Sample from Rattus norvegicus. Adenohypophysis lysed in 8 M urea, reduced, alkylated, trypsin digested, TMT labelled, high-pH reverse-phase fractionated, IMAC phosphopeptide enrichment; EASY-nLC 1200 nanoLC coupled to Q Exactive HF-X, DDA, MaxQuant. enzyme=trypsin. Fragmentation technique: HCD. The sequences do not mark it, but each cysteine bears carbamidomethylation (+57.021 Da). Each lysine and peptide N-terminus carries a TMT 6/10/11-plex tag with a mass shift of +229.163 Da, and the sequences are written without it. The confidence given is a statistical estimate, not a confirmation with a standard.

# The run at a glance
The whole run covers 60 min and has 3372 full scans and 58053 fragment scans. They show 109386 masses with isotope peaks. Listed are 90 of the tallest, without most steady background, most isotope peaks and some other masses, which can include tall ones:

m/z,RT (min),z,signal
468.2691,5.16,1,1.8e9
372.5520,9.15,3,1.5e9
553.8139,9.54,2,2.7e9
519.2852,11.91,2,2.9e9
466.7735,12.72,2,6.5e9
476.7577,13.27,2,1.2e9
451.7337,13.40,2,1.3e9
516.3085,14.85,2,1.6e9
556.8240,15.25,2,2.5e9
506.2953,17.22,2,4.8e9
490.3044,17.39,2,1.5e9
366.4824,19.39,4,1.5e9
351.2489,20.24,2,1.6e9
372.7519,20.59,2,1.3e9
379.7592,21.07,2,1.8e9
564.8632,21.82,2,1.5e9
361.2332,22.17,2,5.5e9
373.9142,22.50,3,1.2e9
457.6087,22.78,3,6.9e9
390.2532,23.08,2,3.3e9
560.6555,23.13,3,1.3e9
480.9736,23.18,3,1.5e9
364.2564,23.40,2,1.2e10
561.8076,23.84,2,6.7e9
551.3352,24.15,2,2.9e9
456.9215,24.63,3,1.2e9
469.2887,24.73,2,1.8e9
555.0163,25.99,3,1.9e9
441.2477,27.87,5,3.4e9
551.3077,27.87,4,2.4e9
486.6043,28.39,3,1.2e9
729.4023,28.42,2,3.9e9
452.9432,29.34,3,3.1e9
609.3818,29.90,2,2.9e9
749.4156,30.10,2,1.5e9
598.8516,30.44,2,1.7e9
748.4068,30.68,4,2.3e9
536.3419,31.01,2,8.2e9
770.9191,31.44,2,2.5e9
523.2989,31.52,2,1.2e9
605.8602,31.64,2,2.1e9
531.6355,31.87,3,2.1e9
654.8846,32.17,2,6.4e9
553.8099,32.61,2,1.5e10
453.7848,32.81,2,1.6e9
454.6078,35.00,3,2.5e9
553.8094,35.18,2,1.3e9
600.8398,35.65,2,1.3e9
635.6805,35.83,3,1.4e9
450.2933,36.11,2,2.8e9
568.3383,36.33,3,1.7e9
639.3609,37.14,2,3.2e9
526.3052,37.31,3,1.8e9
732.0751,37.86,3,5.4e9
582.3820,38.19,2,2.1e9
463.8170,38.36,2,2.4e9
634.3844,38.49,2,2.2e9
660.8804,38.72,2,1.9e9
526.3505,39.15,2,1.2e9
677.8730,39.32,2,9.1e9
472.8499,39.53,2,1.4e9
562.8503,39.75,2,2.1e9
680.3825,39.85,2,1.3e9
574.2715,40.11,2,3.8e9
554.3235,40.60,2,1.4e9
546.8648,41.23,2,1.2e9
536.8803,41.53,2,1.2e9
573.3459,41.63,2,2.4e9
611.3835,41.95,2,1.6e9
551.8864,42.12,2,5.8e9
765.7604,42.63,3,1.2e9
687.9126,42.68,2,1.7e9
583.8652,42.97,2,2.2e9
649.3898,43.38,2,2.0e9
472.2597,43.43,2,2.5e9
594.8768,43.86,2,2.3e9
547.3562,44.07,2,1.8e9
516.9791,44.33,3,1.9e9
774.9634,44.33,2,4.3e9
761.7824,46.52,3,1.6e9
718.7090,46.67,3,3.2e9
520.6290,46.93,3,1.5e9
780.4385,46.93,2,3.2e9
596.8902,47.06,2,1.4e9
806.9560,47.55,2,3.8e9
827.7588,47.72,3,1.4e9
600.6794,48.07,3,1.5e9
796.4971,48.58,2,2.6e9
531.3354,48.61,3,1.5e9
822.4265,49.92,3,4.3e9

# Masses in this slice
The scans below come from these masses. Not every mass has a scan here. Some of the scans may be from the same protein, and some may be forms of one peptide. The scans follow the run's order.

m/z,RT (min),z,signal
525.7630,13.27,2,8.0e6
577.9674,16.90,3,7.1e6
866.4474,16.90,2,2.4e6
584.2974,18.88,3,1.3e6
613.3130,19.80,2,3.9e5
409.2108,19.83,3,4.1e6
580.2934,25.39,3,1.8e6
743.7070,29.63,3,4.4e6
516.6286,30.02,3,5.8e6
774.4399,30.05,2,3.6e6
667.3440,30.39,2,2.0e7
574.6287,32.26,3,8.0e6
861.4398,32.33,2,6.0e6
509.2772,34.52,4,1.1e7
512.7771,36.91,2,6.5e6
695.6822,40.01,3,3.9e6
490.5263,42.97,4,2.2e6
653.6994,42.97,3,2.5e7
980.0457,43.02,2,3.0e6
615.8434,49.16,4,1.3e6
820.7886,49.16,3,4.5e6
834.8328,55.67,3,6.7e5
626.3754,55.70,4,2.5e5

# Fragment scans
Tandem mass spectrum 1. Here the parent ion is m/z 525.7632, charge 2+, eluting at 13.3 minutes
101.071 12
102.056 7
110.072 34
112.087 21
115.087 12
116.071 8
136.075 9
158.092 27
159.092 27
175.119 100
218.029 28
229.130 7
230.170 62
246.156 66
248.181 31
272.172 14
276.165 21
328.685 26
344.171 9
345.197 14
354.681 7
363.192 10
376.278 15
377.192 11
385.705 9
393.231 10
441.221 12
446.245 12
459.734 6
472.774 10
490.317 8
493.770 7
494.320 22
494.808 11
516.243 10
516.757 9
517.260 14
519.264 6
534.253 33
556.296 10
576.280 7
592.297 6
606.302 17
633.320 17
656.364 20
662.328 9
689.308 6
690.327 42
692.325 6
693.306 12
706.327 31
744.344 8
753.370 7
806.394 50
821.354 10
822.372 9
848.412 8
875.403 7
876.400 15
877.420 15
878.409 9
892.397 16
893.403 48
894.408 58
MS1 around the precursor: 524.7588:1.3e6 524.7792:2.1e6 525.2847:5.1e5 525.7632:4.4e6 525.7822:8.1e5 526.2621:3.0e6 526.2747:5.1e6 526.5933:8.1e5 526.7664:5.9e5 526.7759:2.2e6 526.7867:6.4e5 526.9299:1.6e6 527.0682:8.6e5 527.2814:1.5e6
Top hit: DSSGNWR
Match confidence: fairly high, 90%
Interpreted peaks:
101.071 12 ?
102.056 7 ?
110.072 34 ?
112.087 21 imm R-NH3
115.087 12 ?
116.071 8 ?
136.075 9 ?
158.092 27 y1-NH3
159.092 27 imm W
175.119 100 y1
218.029 28 ?
229.130 7 ?
230.170 62 intact tag
246.156 66 ?
248.181 31 ?
272.172 14 ?
276.165 21 ?
328.685 26 ?
344.171 9 y2-NH3
345.197 14 b1
354.681 7 ?
363.192 10 ?
376.278 15 ?
377.192 11 ?
385.705 9 ?
393.231 10 ?
441.221 12 ?
446.245 12 ?
459.734 6 ?
472.774 10 ?
490.317 8 ?
493.770 7 ?
494.320 22 ?
494.808 11 ?
516.243 10 ?
516.757 9 precursor-H2O^2
517.260 14 ?
519.264 6 b3
534.253 33 ?
556.296 10 ?
576.280 7 b4
592.297 6 ?
606.302 17 ?
633.320 17 ?
656.364 20 ?
662.328 9 a5
689.308 6 ?
690.327 42 b5
692.325 6 ?
693.306 12 ?
706.327 31 y6
744.344 8 ?
753.370 7 ?
806.394 50 ?
821.354 10 ?
822.372 9 ?
848.412 8 a6
875.403 7 ?
876.400 15 b6
877.420 15 ?
878.409 9 ?
892.397 16 ?
893.403 48 ?
894.408 58 ?

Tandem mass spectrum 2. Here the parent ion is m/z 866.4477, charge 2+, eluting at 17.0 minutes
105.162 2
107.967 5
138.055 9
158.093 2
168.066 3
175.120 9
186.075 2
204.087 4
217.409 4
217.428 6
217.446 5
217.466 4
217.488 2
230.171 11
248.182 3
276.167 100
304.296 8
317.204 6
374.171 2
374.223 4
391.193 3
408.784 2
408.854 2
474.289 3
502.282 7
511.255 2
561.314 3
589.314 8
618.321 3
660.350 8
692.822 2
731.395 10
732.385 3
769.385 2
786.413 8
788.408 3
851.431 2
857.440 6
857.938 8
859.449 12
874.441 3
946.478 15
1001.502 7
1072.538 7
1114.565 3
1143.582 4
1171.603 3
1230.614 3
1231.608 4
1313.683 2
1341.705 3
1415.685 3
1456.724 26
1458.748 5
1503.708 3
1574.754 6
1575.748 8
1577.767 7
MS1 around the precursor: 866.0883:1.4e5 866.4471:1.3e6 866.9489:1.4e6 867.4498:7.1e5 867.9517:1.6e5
Top hit: SGQSAAGASPAGGIDTR
Match confidence: high, 99%
Interpreted peaks:
105.162 2 ?
107.967 5 ?
138.055 9 ?
158.093 2 y1-NH3
168.066 3 ?
175.120 9 y1
186.075 2 ?
204.087 4 ?
217.409 4 ?
217.428 6 ?
217.446 5 ?
217.466 4 ?
217.488 2 ?
230.171 11 intact tag
248.182 3 ?
276.167 100 y2
304.296 8 ?
317.204 6 b1
374.171 2 y3-NH3
374.223 4 b2
391.193 3 y3
408.784 2 ?
408.854 2 ?
474.289 3 a3
502.282 7 b3
511.255 2 internal-PAGGID
561.314 3 ?
589.314 8 b4
618.321 3 y6
660.350 8 b5
692.822 2 ?
731.395 10 b6
732.385 3 ?
769.385 2 y8-NH3
786.413 8 y8
788.408 3 b7
851.431 2 ?
857.440 6 precursor-H2O^2
857.938 8 precursor-NH3^2
859.449 12 b8
874.441 3 ?
946.478 15 b9
1001.502 7 y11
1072.538 7 y12
1114.565 3 b11
1143.582 4 y13
1171.603 3 b12
1230.614 3 y14
1231.608 4 y14 iso1
1313.683 2 ?
1341.705 3 b14
1415.685 3 y16
1456.724 26 b15
1458.748 5 ?
1503.708 3 ?
1574.754 6 ?
1575.748 8 ?
1577.767 7 ?

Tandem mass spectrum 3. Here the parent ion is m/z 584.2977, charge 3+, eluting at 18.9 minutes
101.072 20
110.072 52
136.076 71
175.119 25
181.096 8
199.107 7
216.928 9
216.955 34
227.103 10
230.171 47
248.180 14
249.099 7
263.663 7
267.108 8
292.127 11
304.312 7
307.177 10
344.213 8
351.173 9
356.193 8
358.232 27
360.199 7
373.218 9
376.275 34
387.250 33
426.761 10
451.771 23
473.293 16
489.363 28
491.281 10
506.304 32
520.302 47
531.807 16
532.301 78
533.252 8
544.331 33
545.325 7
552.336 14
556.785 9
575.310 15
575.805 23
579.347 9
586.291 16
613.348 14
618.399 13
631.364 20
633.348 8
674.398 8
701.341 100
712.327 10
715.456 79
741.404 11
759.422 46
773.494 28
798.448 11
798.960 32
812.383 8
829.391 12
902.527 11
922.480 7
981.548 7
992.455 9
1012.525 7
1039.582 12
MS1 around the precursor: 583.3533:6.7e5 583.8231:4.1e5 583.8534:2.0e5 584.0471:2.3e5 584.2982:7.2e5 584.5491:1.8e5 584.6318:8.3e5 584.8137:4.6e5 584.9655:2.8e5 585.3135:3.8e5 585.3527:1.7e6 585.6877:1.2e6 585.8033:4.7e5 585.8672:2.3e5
Top hit: AATASQYQPACPTR
Match confidence: high, 99%
Interpreted peaks:
101.072 20 imm Q
110.072 52 ?
136.076 71 imm Y
175.119 25 y1
181.096 8 ?
199.107 7 ?
216.928 9 ?
216.955 34 ?
227.103 10 ?
230.171 47 intact tag
248.180 14 ?
249.099 7 ?
263.663 7 ?
267.108 8 ?
292.127 11 ?
304.312 7 ?
307.177 10 ?
344.213 8 ?
351.173 9 y6^2
356.193 8 y3-NH3
358.232 27 ?
360.199 7 ?
373.218 9 y3
376.275 34 ?
387.250 33 ?
426.761 10 ?
451.771 23 ?
473.293 16 b3
489.363 28 ?
491.281 10 ?
506.304 32 ?
520.302 47 ?
531.807 16 ?
532.301 78 ?
533.252 8 y4
544.331 33 b4
545.325 7 ?
552.336 14 ?
556.785 9 ?
575.310 15 ?
575.805 23 ?
579.347 9 ?
586.291 16 ?
613.348 14 b5-H2O
618.399 13 ?
631.364 20 b5
633.348 8 ?
674.398 8 ?
701.341 100 y6
712.327 10 ?
715.456 79 ?
741.404 11 b6-H2O
759.422 46 b6
773.494 28 ?
798.448 11 ?
798.960 32 ?
812.383 8 y7-NH3
829.391 12 y7
902.527 11 ?
922.480 7 b7
981.548 7 ?
992.455 9 y8
1012.525 7 ?
1039.582 12 ?

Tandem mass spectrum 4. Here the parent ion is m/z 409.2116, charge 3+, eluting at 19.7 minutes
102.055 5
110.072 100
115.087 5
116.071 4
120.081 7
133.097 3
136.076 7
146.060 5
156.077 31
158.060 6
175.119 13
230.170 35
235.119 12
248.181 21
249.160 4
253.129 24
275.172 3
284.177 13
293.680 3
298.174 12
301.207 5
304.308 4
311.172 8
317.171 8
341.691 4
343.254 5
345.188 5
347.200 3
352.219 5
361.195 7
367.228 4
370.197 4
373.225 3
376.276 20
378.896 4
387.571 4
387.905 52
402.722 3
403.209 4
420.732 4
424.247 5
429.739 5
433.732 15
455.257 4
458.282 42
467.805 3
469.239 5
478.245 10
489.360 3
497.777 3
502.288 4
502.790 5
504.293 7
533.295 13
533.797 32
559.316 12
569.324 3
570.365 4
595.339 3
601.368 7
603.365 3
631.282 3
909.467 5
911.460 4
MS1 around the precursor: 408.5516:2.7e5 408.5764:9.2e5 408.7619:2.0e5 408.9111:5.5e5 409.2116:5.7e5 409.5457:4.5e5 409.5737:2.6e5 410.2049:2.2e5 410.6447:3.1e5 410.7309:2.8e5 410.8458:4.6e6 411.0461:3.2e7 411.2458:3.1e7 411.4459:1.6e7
Top hit: IDHSGFSPH
Match confidence: high, 99%
Interpreted peaks:
102.055 5 ?
110.072 100 imm H
115.087 5 ?
116.071 4 ?
120.081 7 imm F
133.097 3 ?
136.076 7 ?
146.060 5 ?
156.077 31 y1
158.060 6 ?
175.119 13 ?
230.170 35 intact tag
235.119 12 y2-H2O
248.181 21 ?
249.160 4 ?
253.129 24 y2
275.172 3 ?
284.177 13 ?
293.680 3 ?
298.174 12 b3^2
301.207 5 ?
304.308 4 ?
311.172 8 ?
317.171 8 ?
341.691 4 b4^2
343.254 5 b1
345.188 5 ?
347.200 3 ?
352.219 5 ?
361.195 7 b5-H2O^2
367.228 4 ?
370.197 4 b5^2
373.225 3 ?
376.276 20 ?
378.896 4 ?
387.571 4 ?
387.905 52 ?
402.722 3 ?
403.209 4 precursor-H2O^3
420.732 4 ?
424.247 5 ?
429.739 5 ?
433.732 15 ?
455.257 4 ?
458.282 42 b2
467.805 3 ?
469.239 5 ?
478.245 10 b7-H2O^2
489.360 3 ?
497.777 3 ?
502.288 4 ?
502.790 5 ?
504.293 7 ?
533.295 13 ?
533.797 32 ?
559.316 12 ?
569.324 3 ?
570.365 4 ?
595.339 3 b3
601.368 7 ?
603.365 3 ?
631.282 3 y6
909.467 5 ?
911.460 4 ?

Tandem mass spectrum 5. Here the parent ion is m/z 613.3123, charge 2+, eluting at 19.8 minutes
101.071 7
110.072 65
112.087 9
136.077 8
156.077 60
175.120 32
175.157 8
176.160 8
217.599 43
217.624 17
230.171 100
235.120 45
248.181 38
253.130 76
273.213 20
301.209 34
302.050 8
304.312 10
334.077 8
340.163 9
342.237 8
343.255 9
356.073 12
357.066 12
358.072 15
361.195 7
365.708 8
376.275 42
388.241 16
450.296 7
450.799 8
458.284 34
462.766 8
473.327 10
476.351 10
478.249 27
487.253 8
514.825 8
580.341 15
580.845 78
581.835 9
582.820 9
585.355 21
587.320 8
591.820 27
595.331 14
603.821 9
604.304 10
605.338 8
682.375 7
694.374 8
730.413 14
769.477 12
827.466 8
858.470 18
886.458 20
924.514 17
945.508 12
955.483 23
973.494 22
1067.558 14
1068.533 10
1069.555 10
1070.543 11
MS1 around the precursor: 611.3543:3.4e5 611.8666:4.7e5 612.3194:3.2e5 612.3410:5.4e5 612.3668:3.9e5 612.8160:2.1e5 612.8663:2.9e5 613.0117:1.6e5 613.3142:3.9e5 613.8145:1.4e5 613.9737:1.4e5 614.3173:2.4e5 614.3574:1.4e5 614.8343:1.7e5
The same neutral mass as scan 4, at another charge and at about the same time. Shared peaks include scan 4's b1, b2, y1 and y2.
Top hit: IDHSGFSPH
Match confidence: high, 99%
Interpreted peaks:
101.071 7 ?
110.072 65 imm H
112.087 9 ?
136.077 8 ?
156.077 60 y1
175.120 32 ?
175.157 8 ?
176.160 8 ?
217.599 43 ?
217.624 17 ?
230.171 100 intact tag
235.120 45 y2-H2O
248.181 38 ?
253.130 76 y2
273.213 20 ?
301.209 34 ?
302.050 8 ?
304.312 10 ?
334.077 8 ?
340.163 9 y3
342.237 8 ?
343.255 9 b1
356.073 12 ?
357.066 12 ?
358.072 15 ?
361.195 7 b5-H2O^2
365.708 8 ?
376.275 42 ?
388.241 16 ?
450.296 7 ?
450.799 8 ?
458.284 34 b2
462.766 8 ?
473.327 10 ?
476.351 10 ?
478.249 27 b7-H2O^2
487.253 8 b7^2
514.825 8 ?
580.341 15 ?
580.845 78 ?
581.835 9 ?
582.820 9 ?
585.355 21 ?
587.320 8 ?
591.820 27 ?
595.331 14 ?
603.821 9 ?
604.304 10 precursor-H2O^2
605.338 8 ?
682.375 7 b4
694.374 8 ?
730.413 14 ?
769.477 12 ?
827.466 8 ?
858.470 18 a6
886.458 20 b6
924.514 17 ?
945.508 12 a7
955.483 23 b7-H2O
973.494 22 b7
1067.558 14 ?
1068.533 10 ?
1069.555 10 ?
1070.543 11 b8

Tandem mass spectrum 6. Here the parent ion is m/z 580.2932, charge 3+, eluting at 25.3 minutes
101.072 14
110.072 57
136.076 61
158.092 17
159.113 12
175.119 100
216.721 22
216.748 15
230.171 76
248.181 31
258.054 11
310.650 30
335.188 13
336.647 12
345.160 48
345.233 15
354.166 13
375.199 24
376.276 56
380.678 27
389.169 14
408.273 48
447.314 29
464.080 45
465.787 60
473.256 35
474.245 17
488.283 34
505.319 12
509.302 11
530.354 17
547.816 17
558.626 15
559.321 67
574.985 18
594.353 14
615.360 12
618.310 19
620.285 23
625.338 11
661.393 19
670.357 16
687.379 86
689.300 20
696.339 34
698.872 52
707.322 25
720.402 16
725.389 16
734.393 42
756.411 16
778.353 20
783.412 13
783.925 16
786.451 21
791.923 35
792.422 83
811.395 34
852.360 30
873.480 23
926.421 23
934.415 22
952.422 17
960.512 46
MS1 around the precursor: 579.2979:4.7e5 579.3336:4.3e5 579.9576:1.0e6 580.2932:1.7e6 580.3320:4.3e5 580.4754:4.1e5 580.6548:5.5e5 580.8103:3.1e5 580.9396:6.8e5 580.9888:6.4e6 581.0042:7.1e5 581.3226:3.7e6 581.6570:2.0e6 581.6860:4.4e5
Top hit: DQM(+15.99)SASSVQALAER selected as M+1
Match confidence: high, 99%
Interpreted peaks:
101.072 14 imm Q
110.072 57 ?
136.076 61 ?
158.092 17 y1-NH3
159.113 12 ?
175.119 100 y1
216.721 22 ?
216.748 15 ?
230.171 76 intact tag
248.181 31 ?
258.054 11 ?
310.650 30 ?
335.188 13 y6-H2O^2
336.647 12 ?
345.160 48 ?
345.233 15 ?
354.166 13 ?
375.199 24 y3
376.276 56 ?
380.678 27 ?
389.169 14 ?
408.273 48 ?
447.314 29 ?
464.080 45 ?
465.787 60 ?
473.256 35 b2
474.245 17 ?
488.283 34 y4
505.319 12 ?
509.302 11 ?
530.354 17 ?
547.816 17 ?
558.626 15 precursor-CH4SO^3
559.321 67 y5
574.985 18 ?
594.353 14 ?
615.360 12 ?
618.310 19 ?
620.285 23 ?
625.338 11 ?
661.393 19 ?
670.357 16 y6-NH3
687.379 86 y6
689.300 20 ?
696.339 34 ?
698.872 52 ?
707.322 25 b4
720.402 16 ?
725.389 16 ?
734.393 42 ?
756.411 16 ?
778.353 20 ?
783.412 13 ?
783.925 16 ?
786.451 21 y7
791.923 35 ?
792.422 83 ?
811.395 34 ?
852.360 30 ?
873.480 23 y8
926.421 23 ?
934.415 22 b7-H2O
952.422 17 b7
960.512 46 y9

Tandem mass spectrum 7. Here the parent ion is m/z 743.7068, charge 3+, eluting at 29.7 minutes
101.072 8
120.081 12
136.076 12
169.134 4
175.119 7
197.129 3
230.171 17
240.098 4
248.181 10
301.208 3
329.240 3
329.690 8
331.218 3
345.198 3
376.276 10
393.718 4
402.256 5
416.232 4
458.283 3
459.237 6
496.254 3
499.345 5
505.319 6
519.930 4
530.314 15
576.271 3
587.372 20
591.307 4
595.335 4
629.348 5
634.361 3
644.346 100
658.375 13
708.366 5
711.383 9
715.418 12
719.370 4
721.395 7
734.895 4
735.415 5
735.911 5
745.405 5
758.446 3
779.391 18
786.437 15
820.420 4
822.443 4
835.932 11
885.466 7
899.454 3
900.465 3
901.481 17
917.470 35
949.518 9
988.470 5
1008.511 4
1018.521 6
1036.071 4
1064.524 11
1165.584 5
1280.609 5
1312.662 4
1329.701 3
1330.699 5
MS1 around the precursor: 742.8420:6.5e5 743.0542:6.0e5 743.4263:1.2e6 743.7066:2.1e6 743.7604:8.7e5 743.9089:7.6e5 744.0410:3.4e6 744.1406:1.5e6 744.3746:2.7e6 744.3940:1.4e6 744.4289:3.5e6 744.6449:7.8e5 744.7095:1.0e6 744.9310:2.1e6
Top hit: ATQQQYDFTPTQTSVER
Match confidence: high, 99%
Interpreted peaks:
101.072 8 imm Q
120.081 12 imm F
136.076 12 imm Y
169.134 4 ?
175.119 7 y1
197.129 3 ?
230.171 17 intact tag
240.098 4 ?
248.181 10 ?
301.208 3 b1
329.240 3 ?
329.690 8 ?
331.218 3 ?
345.198 3 ?
376.276 10 ?
393.718 4 ?
402.256 5 b2
416.232 4 ?
458.283 3 ?
459.237 6 y8^2
496.254 3 ?
499.345 5 ?
505.319 6 ?
519.930 4 ?
530.314 15 b3
576.271 3 ?
587.372 20 ?
591.307 4 y5
595.335 4 ?
629.348 5 ?
634.361 3 ?
644.346 100 ?
658.375 13 b4
708.366 5 ?
711.383 9 ?
715.418 12 ?
719.370 4 y6
721.395 7 ?
734.895 4 ?
735.415 5 ?
735.911 5 ?
745.405 5 ?
758.446 3 ?
779.391 18 ?
786.437 15 b5
820.420 4 y7
822.443 4 ?
835.932 11 ?
885.466 7 ?
899.454 3 y8-H2O
900.465 3 y8-H2O iso1
901.481 17 ?
917.470 35 y8
949.518 9 ?
988.470 5 ?
1008.511 4 ?
1018.521 6 y9
1036.071 4 ?
1064.524 11 b7
1165.584 5 y10
1280.609 5 y11
1312.662 4 ?
1329.701 3 ?
1330.699 5 ?

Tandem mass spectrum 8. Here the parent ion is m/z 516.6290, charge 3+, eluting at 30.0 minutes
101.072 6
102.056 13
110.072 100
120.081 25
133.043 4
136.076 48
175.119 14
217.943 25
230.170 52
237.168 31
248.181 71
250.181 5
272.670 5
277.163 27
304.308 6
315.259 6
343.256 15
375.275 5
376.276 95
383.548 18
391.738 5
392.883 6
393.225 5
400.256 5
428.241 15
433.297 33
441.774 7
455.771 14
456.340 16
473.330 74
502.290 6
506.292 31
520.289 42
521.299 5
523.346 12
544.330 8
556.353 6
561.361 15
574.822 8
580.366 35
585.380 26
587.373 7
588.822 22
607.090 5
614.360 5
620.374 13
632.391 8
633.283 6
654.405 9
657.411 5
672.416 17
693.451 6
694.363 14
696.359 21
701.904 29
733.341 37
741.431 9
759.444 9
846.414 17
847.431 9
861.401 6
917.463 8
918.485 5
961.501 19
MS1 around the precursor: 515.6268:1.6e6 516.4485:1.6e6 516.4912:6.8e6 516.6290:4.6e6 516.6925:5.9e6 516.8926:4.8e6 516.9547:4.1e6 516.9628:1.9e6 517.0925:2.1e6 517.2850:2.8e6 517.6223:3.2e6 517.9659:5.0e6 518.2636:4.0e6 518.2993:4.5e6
Top hit: LLESSSDNPK
Match confidence: high, 99%
Interpreted peaks:
101.072 6 ?
102.056 13 imm E
110.072 100 ?
120.081 25 ?
133.043 4 ?
136.076 48 ?
175.119 14 ?
217.943 25 ?
230.170 52 intact tag
237.168 31 y2^2
248.181 71 ?
250.181 5 ?
272.670 5 ?
277.163 27 ?
304.308 6 ?
315.259 6 a1
343.256 15 b1
375.275 5 ?
376.276 95 y1
383.548 18 ?
391.738 5 ?
392.883 6 ?
393.225 5 ?
400.256 5 ?
428.241 15 ?
433.297 33 ?
441.774 7 ?
455.771 14 ?
456.340 16 b2
473.330 74 y2
502.290 6 ?
506.292 31 ?
520.289 42 ?
521.299 5 ?
523.346 12 ?
544.330 8 ?
556.353 6 ?
561.361 15 ?
574.822 8 ?
580.366 35 ?
585.380 26 b3
587.373 7 y3
588.822 22 ?
607.090 5 ?
614.360 5 ?
620.374 13 ?
632.391 8 ?
633.283 6 ?
654.405 9 b4-H2O
657.411 5 ?
672.416 17 b4
693.451 6 ?
694.363 14 ?
696.359 21 ?
701.904 29 ?
733.341 37 ?
741.431 9 b5-H2O
759.444 9 b5
846.414 17 ?
847.431 9 ?
861.401 6 ?
917.463 8 ?
918.485 5 ?
961.501 19 b7

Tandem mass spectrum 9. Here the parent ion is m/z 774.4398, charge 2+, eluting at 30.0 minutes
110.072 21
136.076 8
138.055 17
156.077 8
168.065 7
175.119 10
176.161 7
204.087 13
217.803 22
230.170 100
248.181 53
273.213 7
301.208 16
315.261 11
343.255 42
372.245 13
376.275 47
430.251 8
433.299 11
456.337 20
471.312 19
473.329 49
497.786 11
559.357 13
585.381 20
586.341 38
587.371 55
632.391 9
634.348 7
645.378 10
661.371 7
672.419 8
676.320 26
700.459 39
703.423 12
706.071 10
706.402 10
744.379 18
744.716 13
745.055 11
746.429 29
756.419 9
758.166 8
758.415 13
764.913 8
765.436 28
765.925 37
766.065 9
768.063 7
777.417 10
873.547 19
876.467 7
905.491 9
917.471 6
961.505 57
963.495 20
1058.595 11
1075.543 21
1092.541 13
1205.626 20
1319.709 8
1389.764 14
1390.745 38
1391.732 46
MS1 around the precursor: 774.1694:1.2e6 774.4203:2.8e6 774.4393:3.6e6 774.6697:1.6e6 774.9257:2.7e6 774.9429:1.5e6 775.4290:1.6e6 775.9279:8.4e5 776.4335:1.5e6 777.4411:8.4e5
Same neutral mass as scan 8, at another charge and at about the same time. The peaks in common include scan 8's b1, b2, b3, b4, b7, y1, y2 and y3.
Top hit: LLESSSDNPK
Match confidence: high, 99%
Interpreted peaks:
110.072 21 ?
136.076 8 ?
138.055 17 ?
156.077 8 ?
168.065 7 ?
175.119 10 ?
176.161 7 ?
204.087 13 ?
217.803 22 ?
230.170 100 intact tag
248.181 53 ?
273.213 7 ?
301.208 16 ?
315.261 11 a1
343.255 42 b1
372.245 13 ?
376.275 47 y1
430.251 8 ?
433.299 11 ?
456.337 20 b2
471.312 19 ?
473.329 49 y2
497.786 11 ?
559.357 13 ?
585.381 20 b3
586.341 38 ?
587.371 55 y3
632.391 9 ?
634.348 7 ?
645.378 10 ?
661.371 7 ?
672.419 8 b4
676.320 26 ?
700.459 39 ?
703.423 12 ?
706.071 10 ?
706.402 10 ?
744.379 18 ?
744.716 13 ?
745.055 11 ?
746.429 29 ?
756.419 9 ?
758.166 8 ?
758.415 13 ?
764.913 8 ?
765.436 28 precursor-H2O^2
765.925 37 precursor-NH3^2
766.065 9 ?
768.063 7 ?
777.417 10 ?
873.547 19 ?
876.467 7 y6
905.491 9 ?
917.471 6 ?
961.505 57 b7
963.495 20 y7
1058.595 11 ?
1075.543 21 b8
1092.541 13 y8
1205.626 20 y9
1319.709 8 ?
1389.764 14 ?
1390.745 38 ?
1391.732 46 ?

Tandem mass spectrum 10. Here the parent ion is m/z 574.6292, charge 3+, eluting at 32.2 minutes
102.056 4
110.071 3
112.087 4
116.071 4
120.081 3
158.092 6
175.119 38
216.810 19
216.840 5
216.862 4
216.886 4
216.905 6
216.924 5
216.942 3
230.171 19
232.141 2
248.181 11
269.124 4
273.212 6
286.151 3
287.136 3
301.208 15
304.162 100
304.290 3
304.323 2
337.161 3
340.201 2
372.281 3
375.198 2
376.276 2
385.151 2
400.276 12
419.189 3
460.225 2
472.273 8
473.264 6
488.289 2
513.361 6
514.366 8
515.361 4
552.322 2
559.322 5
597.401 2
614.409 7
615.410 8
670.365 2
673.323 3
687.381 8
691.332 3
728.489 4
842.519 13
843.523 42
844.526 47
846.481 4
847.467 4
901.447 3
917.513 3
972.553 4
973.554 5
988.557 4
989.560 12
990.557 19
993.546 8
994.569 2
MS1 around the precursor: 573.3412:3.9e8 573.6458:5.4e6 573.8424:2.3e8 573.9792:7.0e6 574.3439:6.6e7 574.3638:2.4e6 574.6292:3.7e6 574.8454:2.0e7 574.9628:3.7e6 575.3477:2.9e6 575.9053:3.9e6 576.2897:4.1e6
Top hit: DQMSASSVQALAER
Match confidence: high, 99%
Interpreted peaks:
102.056 4 imm E
110.071 3 ?
112.087 4 imm R-NH3
116.071 4 ?
120.081 3 ?
158.092 6 y1-NH3
175.119 38 y1
216.810 19 ?
216.840 5 ?
216.862 4 ?
216.886 4 ?
216.905 6 ?
216.924 5 ?
216.942 3 ?
230.171 19 intact tag
232.141 2 ?
248.181 11 ?
269.124 4 ?
273.212 6 ?
286.151 3 y2-H2O
287.136 3 y2-NH3
301.208 15 ?
304.162 100 y2
304.290 3 ?
304.323 2 ?
337.161 3 ?
340.201 2 ?
372.281 3 ?
375.198 2 y3
376.276 2 ?
385.151 2 ?
400.276 12 ?
419.189 3 ?
460.225 2 ?
472.273 8 ?
473.264 6 b2
488.289 2 y4
513.361 6 ?
514.366 8 ?
515.361 4 ?
552.322 2 ?
559.322 5 y5
597.401 2 ?
614.409 7 ?
615.410 8 ?
670.365 2 y6-NH3
673.323 3 b4-H2O
687.381 8 y6
691.332 3 b4
728.489 4 ?
842.519 13 ?
843.523 42 ?
844.526 47 ?
846.481 4 ?
847.467 4 ?
901.447 3 ?
917.513 3 ?
972.553 4 ?
973.554 5 ?
988.557 4 ?
989.560 12 ?
990.557 19 ?
993.546 8 ?
994.569 2 ?

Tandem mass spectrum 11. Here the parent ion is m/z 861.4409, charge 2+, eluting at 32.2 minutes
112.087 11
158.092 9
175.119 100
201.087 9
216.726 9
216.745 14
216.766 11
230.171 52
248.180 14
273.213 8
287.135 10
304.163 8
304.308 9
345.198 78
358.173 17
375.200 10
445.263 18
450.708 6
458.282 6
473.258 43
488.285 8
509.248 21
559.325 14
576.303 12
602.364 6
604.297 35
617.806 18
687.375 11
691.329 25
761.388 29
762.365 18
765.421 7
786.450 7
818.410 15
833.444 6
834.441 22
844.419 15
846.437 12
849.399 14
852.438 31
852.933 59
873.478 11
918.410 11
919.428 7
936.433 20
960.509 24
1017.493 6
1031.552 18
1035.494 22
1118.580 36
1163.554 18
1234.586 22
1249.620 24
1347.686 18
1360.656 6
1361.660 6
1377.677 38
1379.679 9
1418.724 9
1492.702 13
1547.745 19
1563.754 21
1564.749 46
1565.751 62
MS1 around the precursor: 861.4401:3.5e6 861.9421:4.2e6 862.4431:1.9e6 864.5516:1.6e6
Same neutral mass as scan 10, at another charge and at about the same time. Recurring here: scan 10's b2, b4, y1, y2, y3, y4, y5 and y6.
Top hit: DQMSASSVQALAER
Match confidence: high, 99%
Interpreted peaks:
112.087 11 imm R-NH3
158.092 9 y1-NH3
175.119 100 y1
201.087 9 internal-AE
216.726 9 ?
216.745 14 ?
216.766 11 ?
230.171 52 intact tag
248.180 14 ?
273.213 8 ?
287.135 10 y2-NH3
304.163 8 y2
304.308 9 ?
345.198 78 b1
358.173 17 y3-NH3
375.200 10 y3
445.263 18 a2
450.708 6 ?
458.282 6 ?
473.258 43 b2
488.285 8 y4
509.248 21 ?
559.325 14 y5
576.303 12 a3
602.364 6 ?
604.297 35 b3
617.806 18 ?
687.375 11 y6
691.329 25 b4
761.388 29 ?
762.365 18 b5
765.421 7 ?
786.450 7 y7
818.410 15 ?
833.444 6 ?
834.441 22 ?
844.419 15 ?
846.437 12 ?
849.399 14 b6
852.438 31 precursor-H2O^2
852.933 59 precursor-NH3^2
873.478 11 y8
918.410 11 b7-H2O
919.428 7 ?
936.433 20 b7
960.509 24 y9
1017.493 6 b8-H2O
1031.552 18 y10
1035.494 22 b8
1118.580 36 y11
1163.554 18 b9
1234.586 22 b10
1249.620 24 y12
1347.686 18 b11
1360.656 6 y13-NH3
1361.660 6 y13-NH3 iso1
1377.677 38 y13
1379.679 9 ?
1418.724 9 b12
1492.702 13 ?
1547.745 19 b13
1563.754 21 ?
1564.749 46 ?
1565.751 62 ?

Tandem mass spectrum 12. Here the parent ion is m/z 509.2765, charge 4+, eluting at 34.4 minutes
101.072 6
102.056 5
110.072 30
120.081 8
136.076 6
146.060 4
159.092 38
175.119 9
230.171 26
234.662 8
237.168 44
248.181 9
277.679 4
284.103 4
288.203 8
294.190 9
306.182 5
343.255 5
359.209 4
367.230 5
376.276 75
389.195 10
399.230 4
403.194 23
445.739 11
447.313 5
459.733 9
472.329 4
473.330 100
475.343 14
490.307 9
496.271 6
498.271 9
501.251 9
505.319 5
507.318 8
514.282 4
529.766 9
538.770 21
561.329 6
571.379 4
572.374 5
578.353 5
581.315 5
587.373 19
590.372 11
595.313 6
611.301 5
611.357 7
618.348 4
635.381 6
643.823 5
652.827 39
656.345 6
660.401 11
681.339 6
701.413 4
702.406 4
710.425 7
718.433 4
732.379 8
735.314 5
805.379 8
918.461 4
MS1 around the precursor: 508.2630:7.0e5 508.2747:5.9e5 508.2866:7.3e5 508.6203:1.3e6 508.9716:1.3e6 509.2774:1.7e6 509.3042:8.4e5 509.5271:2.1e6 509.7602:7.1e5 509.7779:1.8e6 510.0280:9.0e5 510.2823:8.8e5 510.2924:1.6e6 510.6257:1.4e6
Top hit: EHN(+0.98)GHITGIDWAPK
Match confidence: high, 98%
Interpreted peaks:
101.072 6 ?
102.056 5 imm E
110.072 30 imm H
120.081 8 ?
136.076 6 ?
146.060 4 ?
159.092 38 imm W
175.119 9 ?
230.171 26 intact tag
234.662 8 ?
237.168 44 y2^2
248.181 9 ?
277.679 4 ?
284.103 4 ?
288.203 8 ?
294.190 9 ?
306.182 5 ?
343.255 5 ?
359.209 4 b1
367.230 5 ?
376.276 75 y1
389.195 10 ?
399.230 4 ?
403.194 23 b5^2
445.739 11 ?
447.313 5 ?
459.733 9 b6^2
472.329 4 ?
473.330 100 y2
475.343 14 ?
490.307 9 ?
496.271 6 b2
498.271 9 ?
501.251 9 b7-H2O^2
505.319 5 ?
507.318 8 ?
514.282 4 ?
529.766 9 b8-H2O^2
538.770 21 b8^2
561.329 6 ?
571.379 4 ?
572.374 5 ?
578.353 5 ?
581.315 5 ?
587.373 19 ?
590.372 11 ?
595.313 6 b9^2
611.301 5 b3
611.357 7 ?
618.348 4 ?
635.381 6 ?
643.823 5 b10-H2O^2
652.827 39 b10^2
656.345 6 ?
660.401 11 ?
681.339 6 ?
701.413 4 ?
702.406 4 ?
710.425 7 ?
718.433 4 ?
732.379 8 ?
735.314 5 ?
805.379 8 b5
918.461 4 b6

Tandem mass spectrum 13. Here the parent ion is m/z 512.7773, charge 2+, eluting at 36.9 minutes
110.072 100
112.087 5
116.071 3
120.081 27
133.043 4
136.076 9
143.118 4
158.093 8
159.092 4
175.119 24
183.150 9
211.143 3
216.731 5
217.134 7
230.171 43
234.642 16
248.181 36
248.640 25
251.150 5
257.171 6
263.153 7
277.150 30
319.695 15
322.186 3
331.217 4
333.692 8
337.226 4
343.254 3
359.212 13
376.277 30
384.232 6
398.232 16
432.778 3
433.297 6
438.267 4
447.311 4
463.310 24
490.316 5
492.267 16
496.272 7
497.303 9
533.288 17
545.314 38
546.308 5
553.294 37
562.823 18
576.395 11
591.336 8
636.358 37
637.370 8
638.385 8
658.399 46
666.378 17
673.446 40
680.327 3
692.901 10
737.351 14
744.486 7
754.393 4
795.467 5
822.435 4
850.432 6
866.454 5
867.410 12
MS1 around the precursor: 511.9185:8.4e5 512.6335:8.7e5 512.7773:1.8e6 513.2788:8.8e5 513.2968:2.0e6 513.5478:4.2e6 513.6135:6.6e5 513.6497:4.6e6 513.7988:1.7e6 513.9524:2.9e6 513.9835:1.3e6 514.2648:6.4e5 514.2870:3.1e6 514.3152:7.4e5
Top hit: FDMGGLR
Match confidence: fairly high, 90%
Interpreted peaks:
110.072 100 ?
112.087 5 imm R-NH3
116.071 3 ?
120.081 27 imm F
133.043 4 ?
136.076 9 ?
143.118 4 ?
158.093 8 y1-NH3
159.092 4 ?
175.119 24 y1
183.150 9 ?
211.143 3 ?
216.731 5 ?
217.134 7 ?
230.171 43 intact tag
234.642 16 ?
248.181 36 ?
248.640 25 ?
251.150 5 ?
257.171 6 ?
263.153 7 ?
277.150 30 ?
319.695 15 ?
322.186 3 ?
331.217 4 ?
333.692 8 ?
337.226 4 ?
343.254 3 ?
359.212 13 ?
376.277 30 ?
384.232 6 ?
398.232 16 ?
432.778 3 ?
433.297 6 ?
438.267 4 ?
447.311 4 ?
463.310 24 ?
490.316 5 ?
492.267 16 b2
496.272 7 ?
497.303 9 ?
533.288 17 y5
545.314 38 ?
546.308 5 ?
553.294 37 ?
562.823 18 ?
576.395 11 ?
591.336 8 ?
636.358 37 ?
637.370 8 ?
638.385 8 ?
658.399 46 ?
666.378 17 ?
673.446 40 ?
680.327 3 b4
692.901 10 ?
737.351 14 b5
744.486 7 ?
754.393 4 ?
795.467 5 ?
822.435 4 a6
850.432 6 b6
866.454 5 ?
867.410 12 ?

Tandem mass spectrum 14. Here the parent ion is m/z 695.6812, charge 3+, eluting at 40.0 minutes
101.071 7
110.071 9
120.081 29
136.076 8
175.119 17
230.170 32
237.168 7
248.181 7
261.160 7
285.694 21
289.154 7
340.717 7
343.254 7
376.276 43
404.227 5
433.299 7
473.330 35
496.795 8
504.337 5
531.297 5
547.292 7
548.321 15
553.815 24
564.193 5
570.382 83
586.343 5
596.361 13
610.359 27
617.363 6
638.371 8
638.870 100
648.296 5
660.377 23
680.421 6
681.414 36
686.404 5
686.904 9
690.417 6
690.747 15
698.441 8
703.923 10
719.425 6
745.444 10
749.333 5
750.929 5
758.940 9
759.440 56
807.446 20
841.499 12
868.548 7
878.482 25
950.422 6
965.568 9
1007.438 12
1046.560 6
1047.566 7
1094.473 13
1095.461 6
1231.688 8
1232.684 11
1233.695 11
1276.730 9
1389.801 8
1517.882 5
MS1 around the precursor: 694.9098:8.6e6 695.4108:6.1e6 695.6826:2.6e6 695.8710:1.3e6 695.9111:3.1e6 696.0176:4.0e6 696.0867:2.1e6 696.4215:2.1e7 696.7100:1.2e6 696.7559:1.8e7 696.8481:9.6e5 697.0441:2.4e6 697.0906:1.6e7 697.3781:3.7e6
Top hit: TESIFALSGSNTENTER
Match confidence: high, 99%
Interpreted peaks:
101.071 7 ?
110.071 9 ?
120.081 29 imm F
136.076 8 ?
175.119 17 y1
230.170 32 intact tag
237.168 7 ?
248.181 7 ?
261.160 7 ?
285.694 21 ?
289.154 7 ?
340.717 7 ?
343.254 7 ?
376.276 43 ?
404.227 5 ?
433.299 7 ?
473.330 35 ?
496.795 8 ?
504.337 5 ?
531.297 5 ?
547.292 7 b3
548.321 15 ?
553.815 24 ?
564.193 5 ?
570.382 83 ?
586.343 5 ?
596.361 13 ?
610.359 27 ?
617.363 6 ?
638.371 8 ?
638.870 100 ?
648.296 5 y5
660.377 23 b4
680.421 6 ?
681.414 36 ?
686.404 5 ?
686.904 9 ?
690.417 6 ?
690.747 15 ?
698.441 8 ?
703.923 10 ?
719.425 6 ?
745.444 10 ?
749.333 5 ?
750.929 5 ?
758.940 9 ?
759.440 56 ?
807.446 20 b5
841.499 12 ?
868.548 7 ?
878.482 25 b6
950.422 6 y8
965.568 9 ?
1007.438 12 y9
1046.560 6 ?
1047.566 7 ?
1094.473 13 y10
1095.461 6 ?
1231.688 8 ?
1232.684 11 ?
1233.695 11 ?
1276.730 9 ?
1389.801 8 ?
1517.882 5 ?
Another precursor seems to contribute: EKFENLGIQPPK (3+, m/z 696.42): y1 376.276 | y2 473.330 | y3 570.382 | y4 698.441 | y6 868.548 | b7 1276.730 | b9 1517.882

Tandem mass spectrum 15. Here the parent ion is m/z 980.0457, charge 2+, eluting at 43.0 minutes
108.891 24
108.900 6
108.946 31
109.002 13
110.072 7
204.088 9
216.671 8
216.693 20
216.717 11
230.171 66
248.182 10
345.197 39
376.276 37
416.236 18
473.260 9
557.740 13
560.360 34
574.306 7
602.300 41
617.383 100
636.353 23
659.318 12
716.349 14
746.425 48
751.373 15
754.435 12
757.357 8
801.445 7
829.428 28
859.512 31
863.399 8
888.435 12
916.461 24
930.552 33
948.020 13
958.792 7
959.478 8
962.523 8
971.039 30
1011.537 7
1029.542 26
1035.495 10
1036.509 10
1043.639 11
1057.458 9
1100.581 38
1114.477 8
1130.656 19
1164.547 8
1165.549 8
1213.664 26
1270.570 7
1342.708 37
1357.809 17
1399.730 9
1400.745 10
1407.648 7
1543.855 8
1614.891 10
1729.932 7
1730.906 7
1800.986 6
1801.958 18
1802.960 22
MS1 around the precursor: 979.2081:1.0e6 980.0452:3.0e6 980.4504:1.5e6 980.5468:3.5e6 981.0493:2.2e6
Top hit: DAGEGGLSLAIEGPSK
Match confidence: high, 99%
Interpreted peaks:
108.891 24 ?
108.900 6 ?
108.946 31 ?
109.002 13 ?
110.072 7 ?
204.088 9 ?
216.671 8 ?
216.693 20 ?
216.717 11 ?
230.171 66 intact tag
248.182 10 ?
345.197 39 b1
376.276 37 y1
416.236 18 b2
473.260 9 b3
557.740 13 ?
560.360 34 y3
574.306 7 a4
602.300 41 b4
617.383 100 y4
636.353 23 ?
659.318 12 b5
716.349 14 b6
746.425 48 y5
751.373 15 ?
754.435 12 ?
757.357 8 ?
801.445 7 ?
829.428 28 b7
859.512 31 y6
863.399 8 ?
888.435 12 ?
916.461 24 b8
930.552 33 y7
948.020 13 ?
958.792 7 ?
959.478 8 ?
962.523 8 ?
971.039 30 precursor-H2O^2
1011.537 7 b9-H2O
1029.542 26 b9
1035.495 10 ?
1036.509 10 ?
1043.639 11 y8
1057.458 9 ?
1100.581 38 b10
1114.477 8 ?
1130.656 19 y9
1164.547 8 ?
1165.549 8 ?
1213.664 26 b11
1270.570 7 ?
1342.708 37 b12
1357.809 17 y12
1399.730 9 b13
1400.745 10 b13 iso1
1407.648 7 ?
1543.855 8 y14
1614.891 10 y15
1729.932 7 ?
1730.906 7 ?
1800.986 6 ?
1801.958 18 ?
1802.960 22 ?
Another precursor seems to contribute: HTCEQGDGVGPYGWEFHDGLSFGR (3+, m/z 979.78): y7 751.373 | b4 757.357 | y8 888.435 | b7 1057.458 | b8 1114.477 | y10 1164.547 | b10 1270.570 | y12 1407.648

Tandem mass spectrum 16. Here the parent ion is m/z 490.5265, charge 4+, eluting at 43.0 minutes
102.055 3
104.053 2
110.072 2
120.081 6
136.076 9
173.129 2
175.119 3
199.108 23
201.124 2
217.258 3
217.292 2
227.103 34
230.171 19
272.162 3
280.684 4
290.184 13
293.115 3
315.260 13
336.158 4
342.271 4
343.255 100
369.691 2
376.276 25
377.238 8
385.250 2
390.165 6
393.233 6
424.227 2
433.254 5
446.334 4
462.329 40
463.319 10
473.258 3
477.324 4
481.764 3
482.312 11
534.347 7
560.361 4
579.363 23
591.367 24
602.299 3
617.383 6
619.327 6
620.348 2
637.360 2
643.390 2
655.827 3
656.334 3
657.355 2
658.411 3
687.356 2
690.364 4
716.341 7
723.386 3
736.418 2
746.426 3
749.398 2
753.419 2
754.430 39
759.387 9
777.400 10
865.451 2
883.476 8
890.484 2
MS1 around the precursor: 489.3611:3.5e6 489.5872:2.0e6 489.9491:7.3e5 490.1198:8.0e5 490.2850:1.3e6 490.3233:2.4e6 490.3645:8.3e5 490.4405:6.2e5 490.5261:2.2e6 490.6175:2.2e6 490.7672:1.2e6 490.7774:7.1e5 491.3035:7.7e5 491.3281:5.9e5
The same neutral mass as scan 15, at another charge and at about the same time. Shared peaks include that scan's b3, b4, b6, y1, y3, y4 and y5.
Top hit: DAGEGGLSLAIEGPSK
Match confidence: fairly high, 90%
Interpreted peaks:
102.055 3 imm E
104.053 2 ?
110.072 2 ?
120.081 6 ?
136.076 9 ?
173.129 2 ?
175.119 3 ?
199.108 23 ?
201.124 2 ?
217.258 3 ?
217.292 2 ?
227.103 34 ?
230.171 19 intact tag
272.162 3 ?
280.684 4 y3^2
290.184 13 ?
293.115 3 ?
315.260 13 ?
336.158 4 ?
342.271 4 ?
343.255 100 ?
369.691 2 ?
376.276 25 y1
377.238 8 ?
385.250 2 ?
390.165 6 ?
393.233 6 ?
424.227 2 ?
433.254 5 ?
446.334 4 ?
462.329 40 ?
463.319 10 ?
473.258 3 b3
477.324 4 ?
481.764 3 ?
482.312 11 ?
534.347 7 ?
560.361 4 y3
579.363 23 ?
591.367 24 ?
602.299 3 b4
617.383 6 y4
619.327 6 ?
620.348 2 ?
637.360 2 ?
643.390 2 ?
655.827 3 ?
656.334 3 ?
657.355 2 ?
658.411 3 ?
687.356 2 ?
690.364 4 ?
716.341 7 b6
723.386 3 ?
736.418 2 ?
746.426 3 y5
749.398 2 ?
753.419 2 ?
754.430 39 ?
759.387 9 ?
777.400 10 ?
865.451 2 ?
883.476 8 ?
890.484 2 ?

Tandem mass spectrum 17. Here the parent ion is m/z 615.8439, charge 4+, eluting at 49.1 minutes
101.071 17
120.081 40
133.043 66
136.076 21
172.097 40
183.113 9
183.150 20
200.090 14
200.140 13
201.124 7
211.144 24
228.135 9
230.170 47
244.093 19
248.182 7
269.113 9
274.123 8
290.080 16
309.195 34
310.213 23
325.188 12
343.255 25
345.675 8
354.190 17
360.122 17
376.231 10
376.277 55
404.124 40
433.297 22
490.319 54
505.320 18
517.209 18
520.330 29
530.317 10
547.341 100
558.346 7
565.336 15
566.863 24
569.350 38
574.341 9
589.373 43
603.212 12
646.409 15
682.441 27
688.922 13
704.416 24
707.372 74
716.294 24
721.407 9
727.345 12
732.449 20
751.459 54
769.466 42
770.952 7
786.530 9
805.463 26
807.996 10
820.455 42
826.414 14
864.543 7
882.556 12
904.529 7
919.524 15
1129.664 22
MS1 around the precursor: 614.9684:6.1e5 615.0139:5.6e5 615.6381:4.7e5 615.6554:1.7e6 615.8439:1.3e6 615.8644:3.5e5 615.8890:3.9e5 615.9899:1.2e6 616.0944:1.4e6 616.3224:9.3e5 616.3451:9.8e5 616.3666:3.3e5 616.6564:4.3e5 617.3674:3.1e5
Top hit: IPEISIQDMTAQVTSPSGK
Match confidence: high, 99%
Interpreted peaks:
101.071 17 imm Q
120.081 40 ?
133.043 66 ?
136.076 21 ?
172.097 40 ?
183.113 9 ?
183.150 20 ?
200.090 14 ?
200.140 13 ?
201.124 7 ?
211.144 24 ?
228.135 9 ?
230.170 47 intact tag
244.093 19 ?
248.182 7 ?
269.113 9 ?
274.123 8 ?
290.080 16 ?
309.195 34 y4^2
310.213 23 ?
325.188 12 ?
343.255 25 b1
345.675 8 ?
354.190 17 ?
360.122 17 ?
376.231 10 ?
376.277 55 y1
404.124 40 ?
433.297 22 y2
490.319 54 ?
505.320 18 ?
517.209 18 ?
520.330 29 y3
530.317 10 ?
547.341 100 ?
558.346 7 ?
565.336 15 ?
566.863 24 ?
569.350 38 b3
574.341 9 ?
589.373 43 ?
603.212 12 ?
646.409 15 ?
682.441 27 b4
688.922 13 ?
704.416 24 y5
707.372 74 ?
716.294 24 ?
721.407 9 ?
727.345 12 ?
732.449 20 ?
751.459 54 b5-H2O
769.466 42 b5
770.952 7 ?
786.530 9 ?
805.463 26 y6
807.996 10 ?
820.455 42 ?
826.414 14 ?
864.543 7 b6-H2O
882.556 12 b6
904.529 7 y7
919.524 15 ?
1129.664 22 ?

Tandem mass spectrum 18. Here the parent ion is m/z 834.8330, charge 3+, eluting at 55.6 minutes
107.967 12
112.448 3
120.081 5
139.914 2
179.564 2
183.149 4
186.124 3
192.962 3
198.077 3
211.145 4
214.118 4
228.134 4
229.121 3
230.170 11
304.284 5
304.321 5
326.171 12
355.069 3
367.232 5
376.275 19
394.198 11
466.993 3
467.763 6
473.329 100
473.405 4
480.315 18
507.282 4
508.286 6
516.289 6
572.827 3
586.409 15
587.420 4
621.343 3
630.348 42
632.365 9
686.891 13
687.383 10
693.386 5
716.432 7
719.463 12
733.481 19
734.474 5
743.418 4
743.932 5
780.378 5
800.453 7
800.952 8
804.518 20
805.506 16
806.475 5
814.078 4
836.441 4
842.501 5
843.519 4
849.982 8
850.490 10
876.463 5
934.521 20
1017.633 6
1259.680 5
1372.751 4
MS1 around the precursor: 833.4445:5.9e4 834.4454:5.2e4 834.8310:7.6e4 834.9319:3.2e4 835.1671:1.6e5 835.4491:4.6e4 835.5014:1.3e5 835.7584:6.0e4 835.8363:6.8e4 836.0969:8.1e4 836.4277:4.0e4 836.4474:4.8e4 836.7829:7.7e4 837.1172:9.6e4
Top hit: HIPLDEPIDLLNVAFLPK
Match confidence: high, 99%
Interpreted peaks:
107.967 12 ?
112.448 3 ?
120.081 5 imm F
139.914 2 ?
179.564 2 ?
183.149 4 internal-IP-CO
186.124 3 internal-NV-CO
192.962 3 ?
198.077 3 ?
211.145 4 internal-IP
214.118 4 internal-NV
228.134 4 internal-LN
229.121 3 ?
230.170 11 intact tag
304.284 5 ?
304.321 5 ?
326.171 12 internal-PLD
355.069 3 ?
367.232 5 b1
376.275 19 y1
394.198 11 ?
466.993 3 ?
467.763 6 b6^2
473.329 100 y2
473.405 4 ?
480.315 18 b2
507.282 4 b7-H2O^2
508.286 6 ?
516.289 6 b7^2
572.827 3 b8^2
586.409 15 y3
587.420 4 ?
621.343 3 b9-H2O^2
630.348 42 b9^2
632.365 9 ?
686.891 13 b10^2
687.383 10 ?
693.386 5 ?
716.432 7 ?
719.463 12 ?
733.481 19 y4
734.474 5 ?
743.418 4 b11^2
743.932 5 ?
780.378 5 ?
800.453 7 b12^2
800.952 8 b12^2 iso1
804.518 20 y5
805.506 16 ?
806.475 5 ?
814.078 4 ?
836.441 4 ?
842.501 5 ?
843.519 4 ?
849.982 8 b13^2
850.490 10 b13^2 iso1
876.463 5 ?
934.521 20 b6
1017.633 6 y7
1259.680 5 b9
1372.751 4 b10

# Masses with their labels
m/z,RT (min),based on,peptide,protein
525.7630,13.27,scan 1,DSSGNWR,Ntaq1
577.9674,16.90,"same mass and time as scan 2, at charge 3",SGQSAAGASPAGGIDTR,Flna
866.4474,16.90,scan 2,SGQSAAGASPAGGIDTR,Flna
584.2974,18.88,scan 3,AATASQYQPACPTR,Ntaq1
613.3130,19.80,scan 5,IDHSGFSPH,Add3
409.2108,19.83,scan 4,IDHSGFSPH,Add3
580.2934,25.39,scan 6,DQM(+15.99)SASSVQALAER selected as M+1,Stx6
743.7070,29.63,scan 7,ATQQQYDFTPTQTSVER,Prkdc
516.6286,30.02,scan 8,LLESSSDNPK,Prkdc
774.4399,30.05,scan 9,LLESSSDNPK,Prkdc
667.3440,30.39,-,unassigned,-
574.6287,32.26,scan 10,DQMSASSVQALAER,Stx6
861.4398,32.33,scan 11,DQMSASSVQALAER,Stx6
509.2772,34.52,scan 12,EHN(+0.98)GHITGIDWAPK,Arpc1a
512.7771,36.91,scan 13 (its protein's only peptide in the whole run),FDMGGLR,Traf6 (rests on one peptide)
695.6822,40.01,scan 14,TESIFALSGSNTENTER,Prkdc
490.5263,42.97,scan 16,DAGEGGLSLAIEGPSK,Flna
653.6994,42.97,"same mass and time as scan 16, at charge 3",DAGEGGLSLAIEGPSK,Flna
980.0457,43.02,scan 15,DAGEGGLSLAIEGPSK,Flna
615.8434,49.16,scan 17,IPEISIQDMTAQVTSPSGK,Flna
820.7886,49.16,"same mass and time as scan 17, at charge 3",IPEISIQDMTAQVTSPSGK,Flna
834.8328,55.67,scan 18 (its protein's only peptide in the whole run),HIPLDEPIDLLNVAFLPK,Asnsd1 (rests on one peptide)
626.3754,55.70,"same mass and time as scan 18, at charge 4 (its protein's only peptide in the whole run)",HIPLDEPIDLLNVAFLPK,Asnsd1 (rests on one peptide)

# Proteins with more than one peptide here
- Scans 1 and 3: 2 peptides of Protein N-terminal glutamine amidohydrolase (Ntaq1, Q5BJV9). These scans cover residues 7-20 and 153-159 of its 207 residues.
- Scans 2, 15, 16 and 17: 3 peptides of Filamin A (Flna, A0A8I5ZV49). These scans cover residues 8-24, 1892-1907 and 2166-2184 of its 2647 residues.
- Scans 7, 8, 9 and 14: 3 peptides of DNA-dependent protein kinase catalytic subunit (Prkdc, D3ZTN0). These scans cover residues 1579-1588, 2631-2647 and 3354-3370 of its 4126 residues.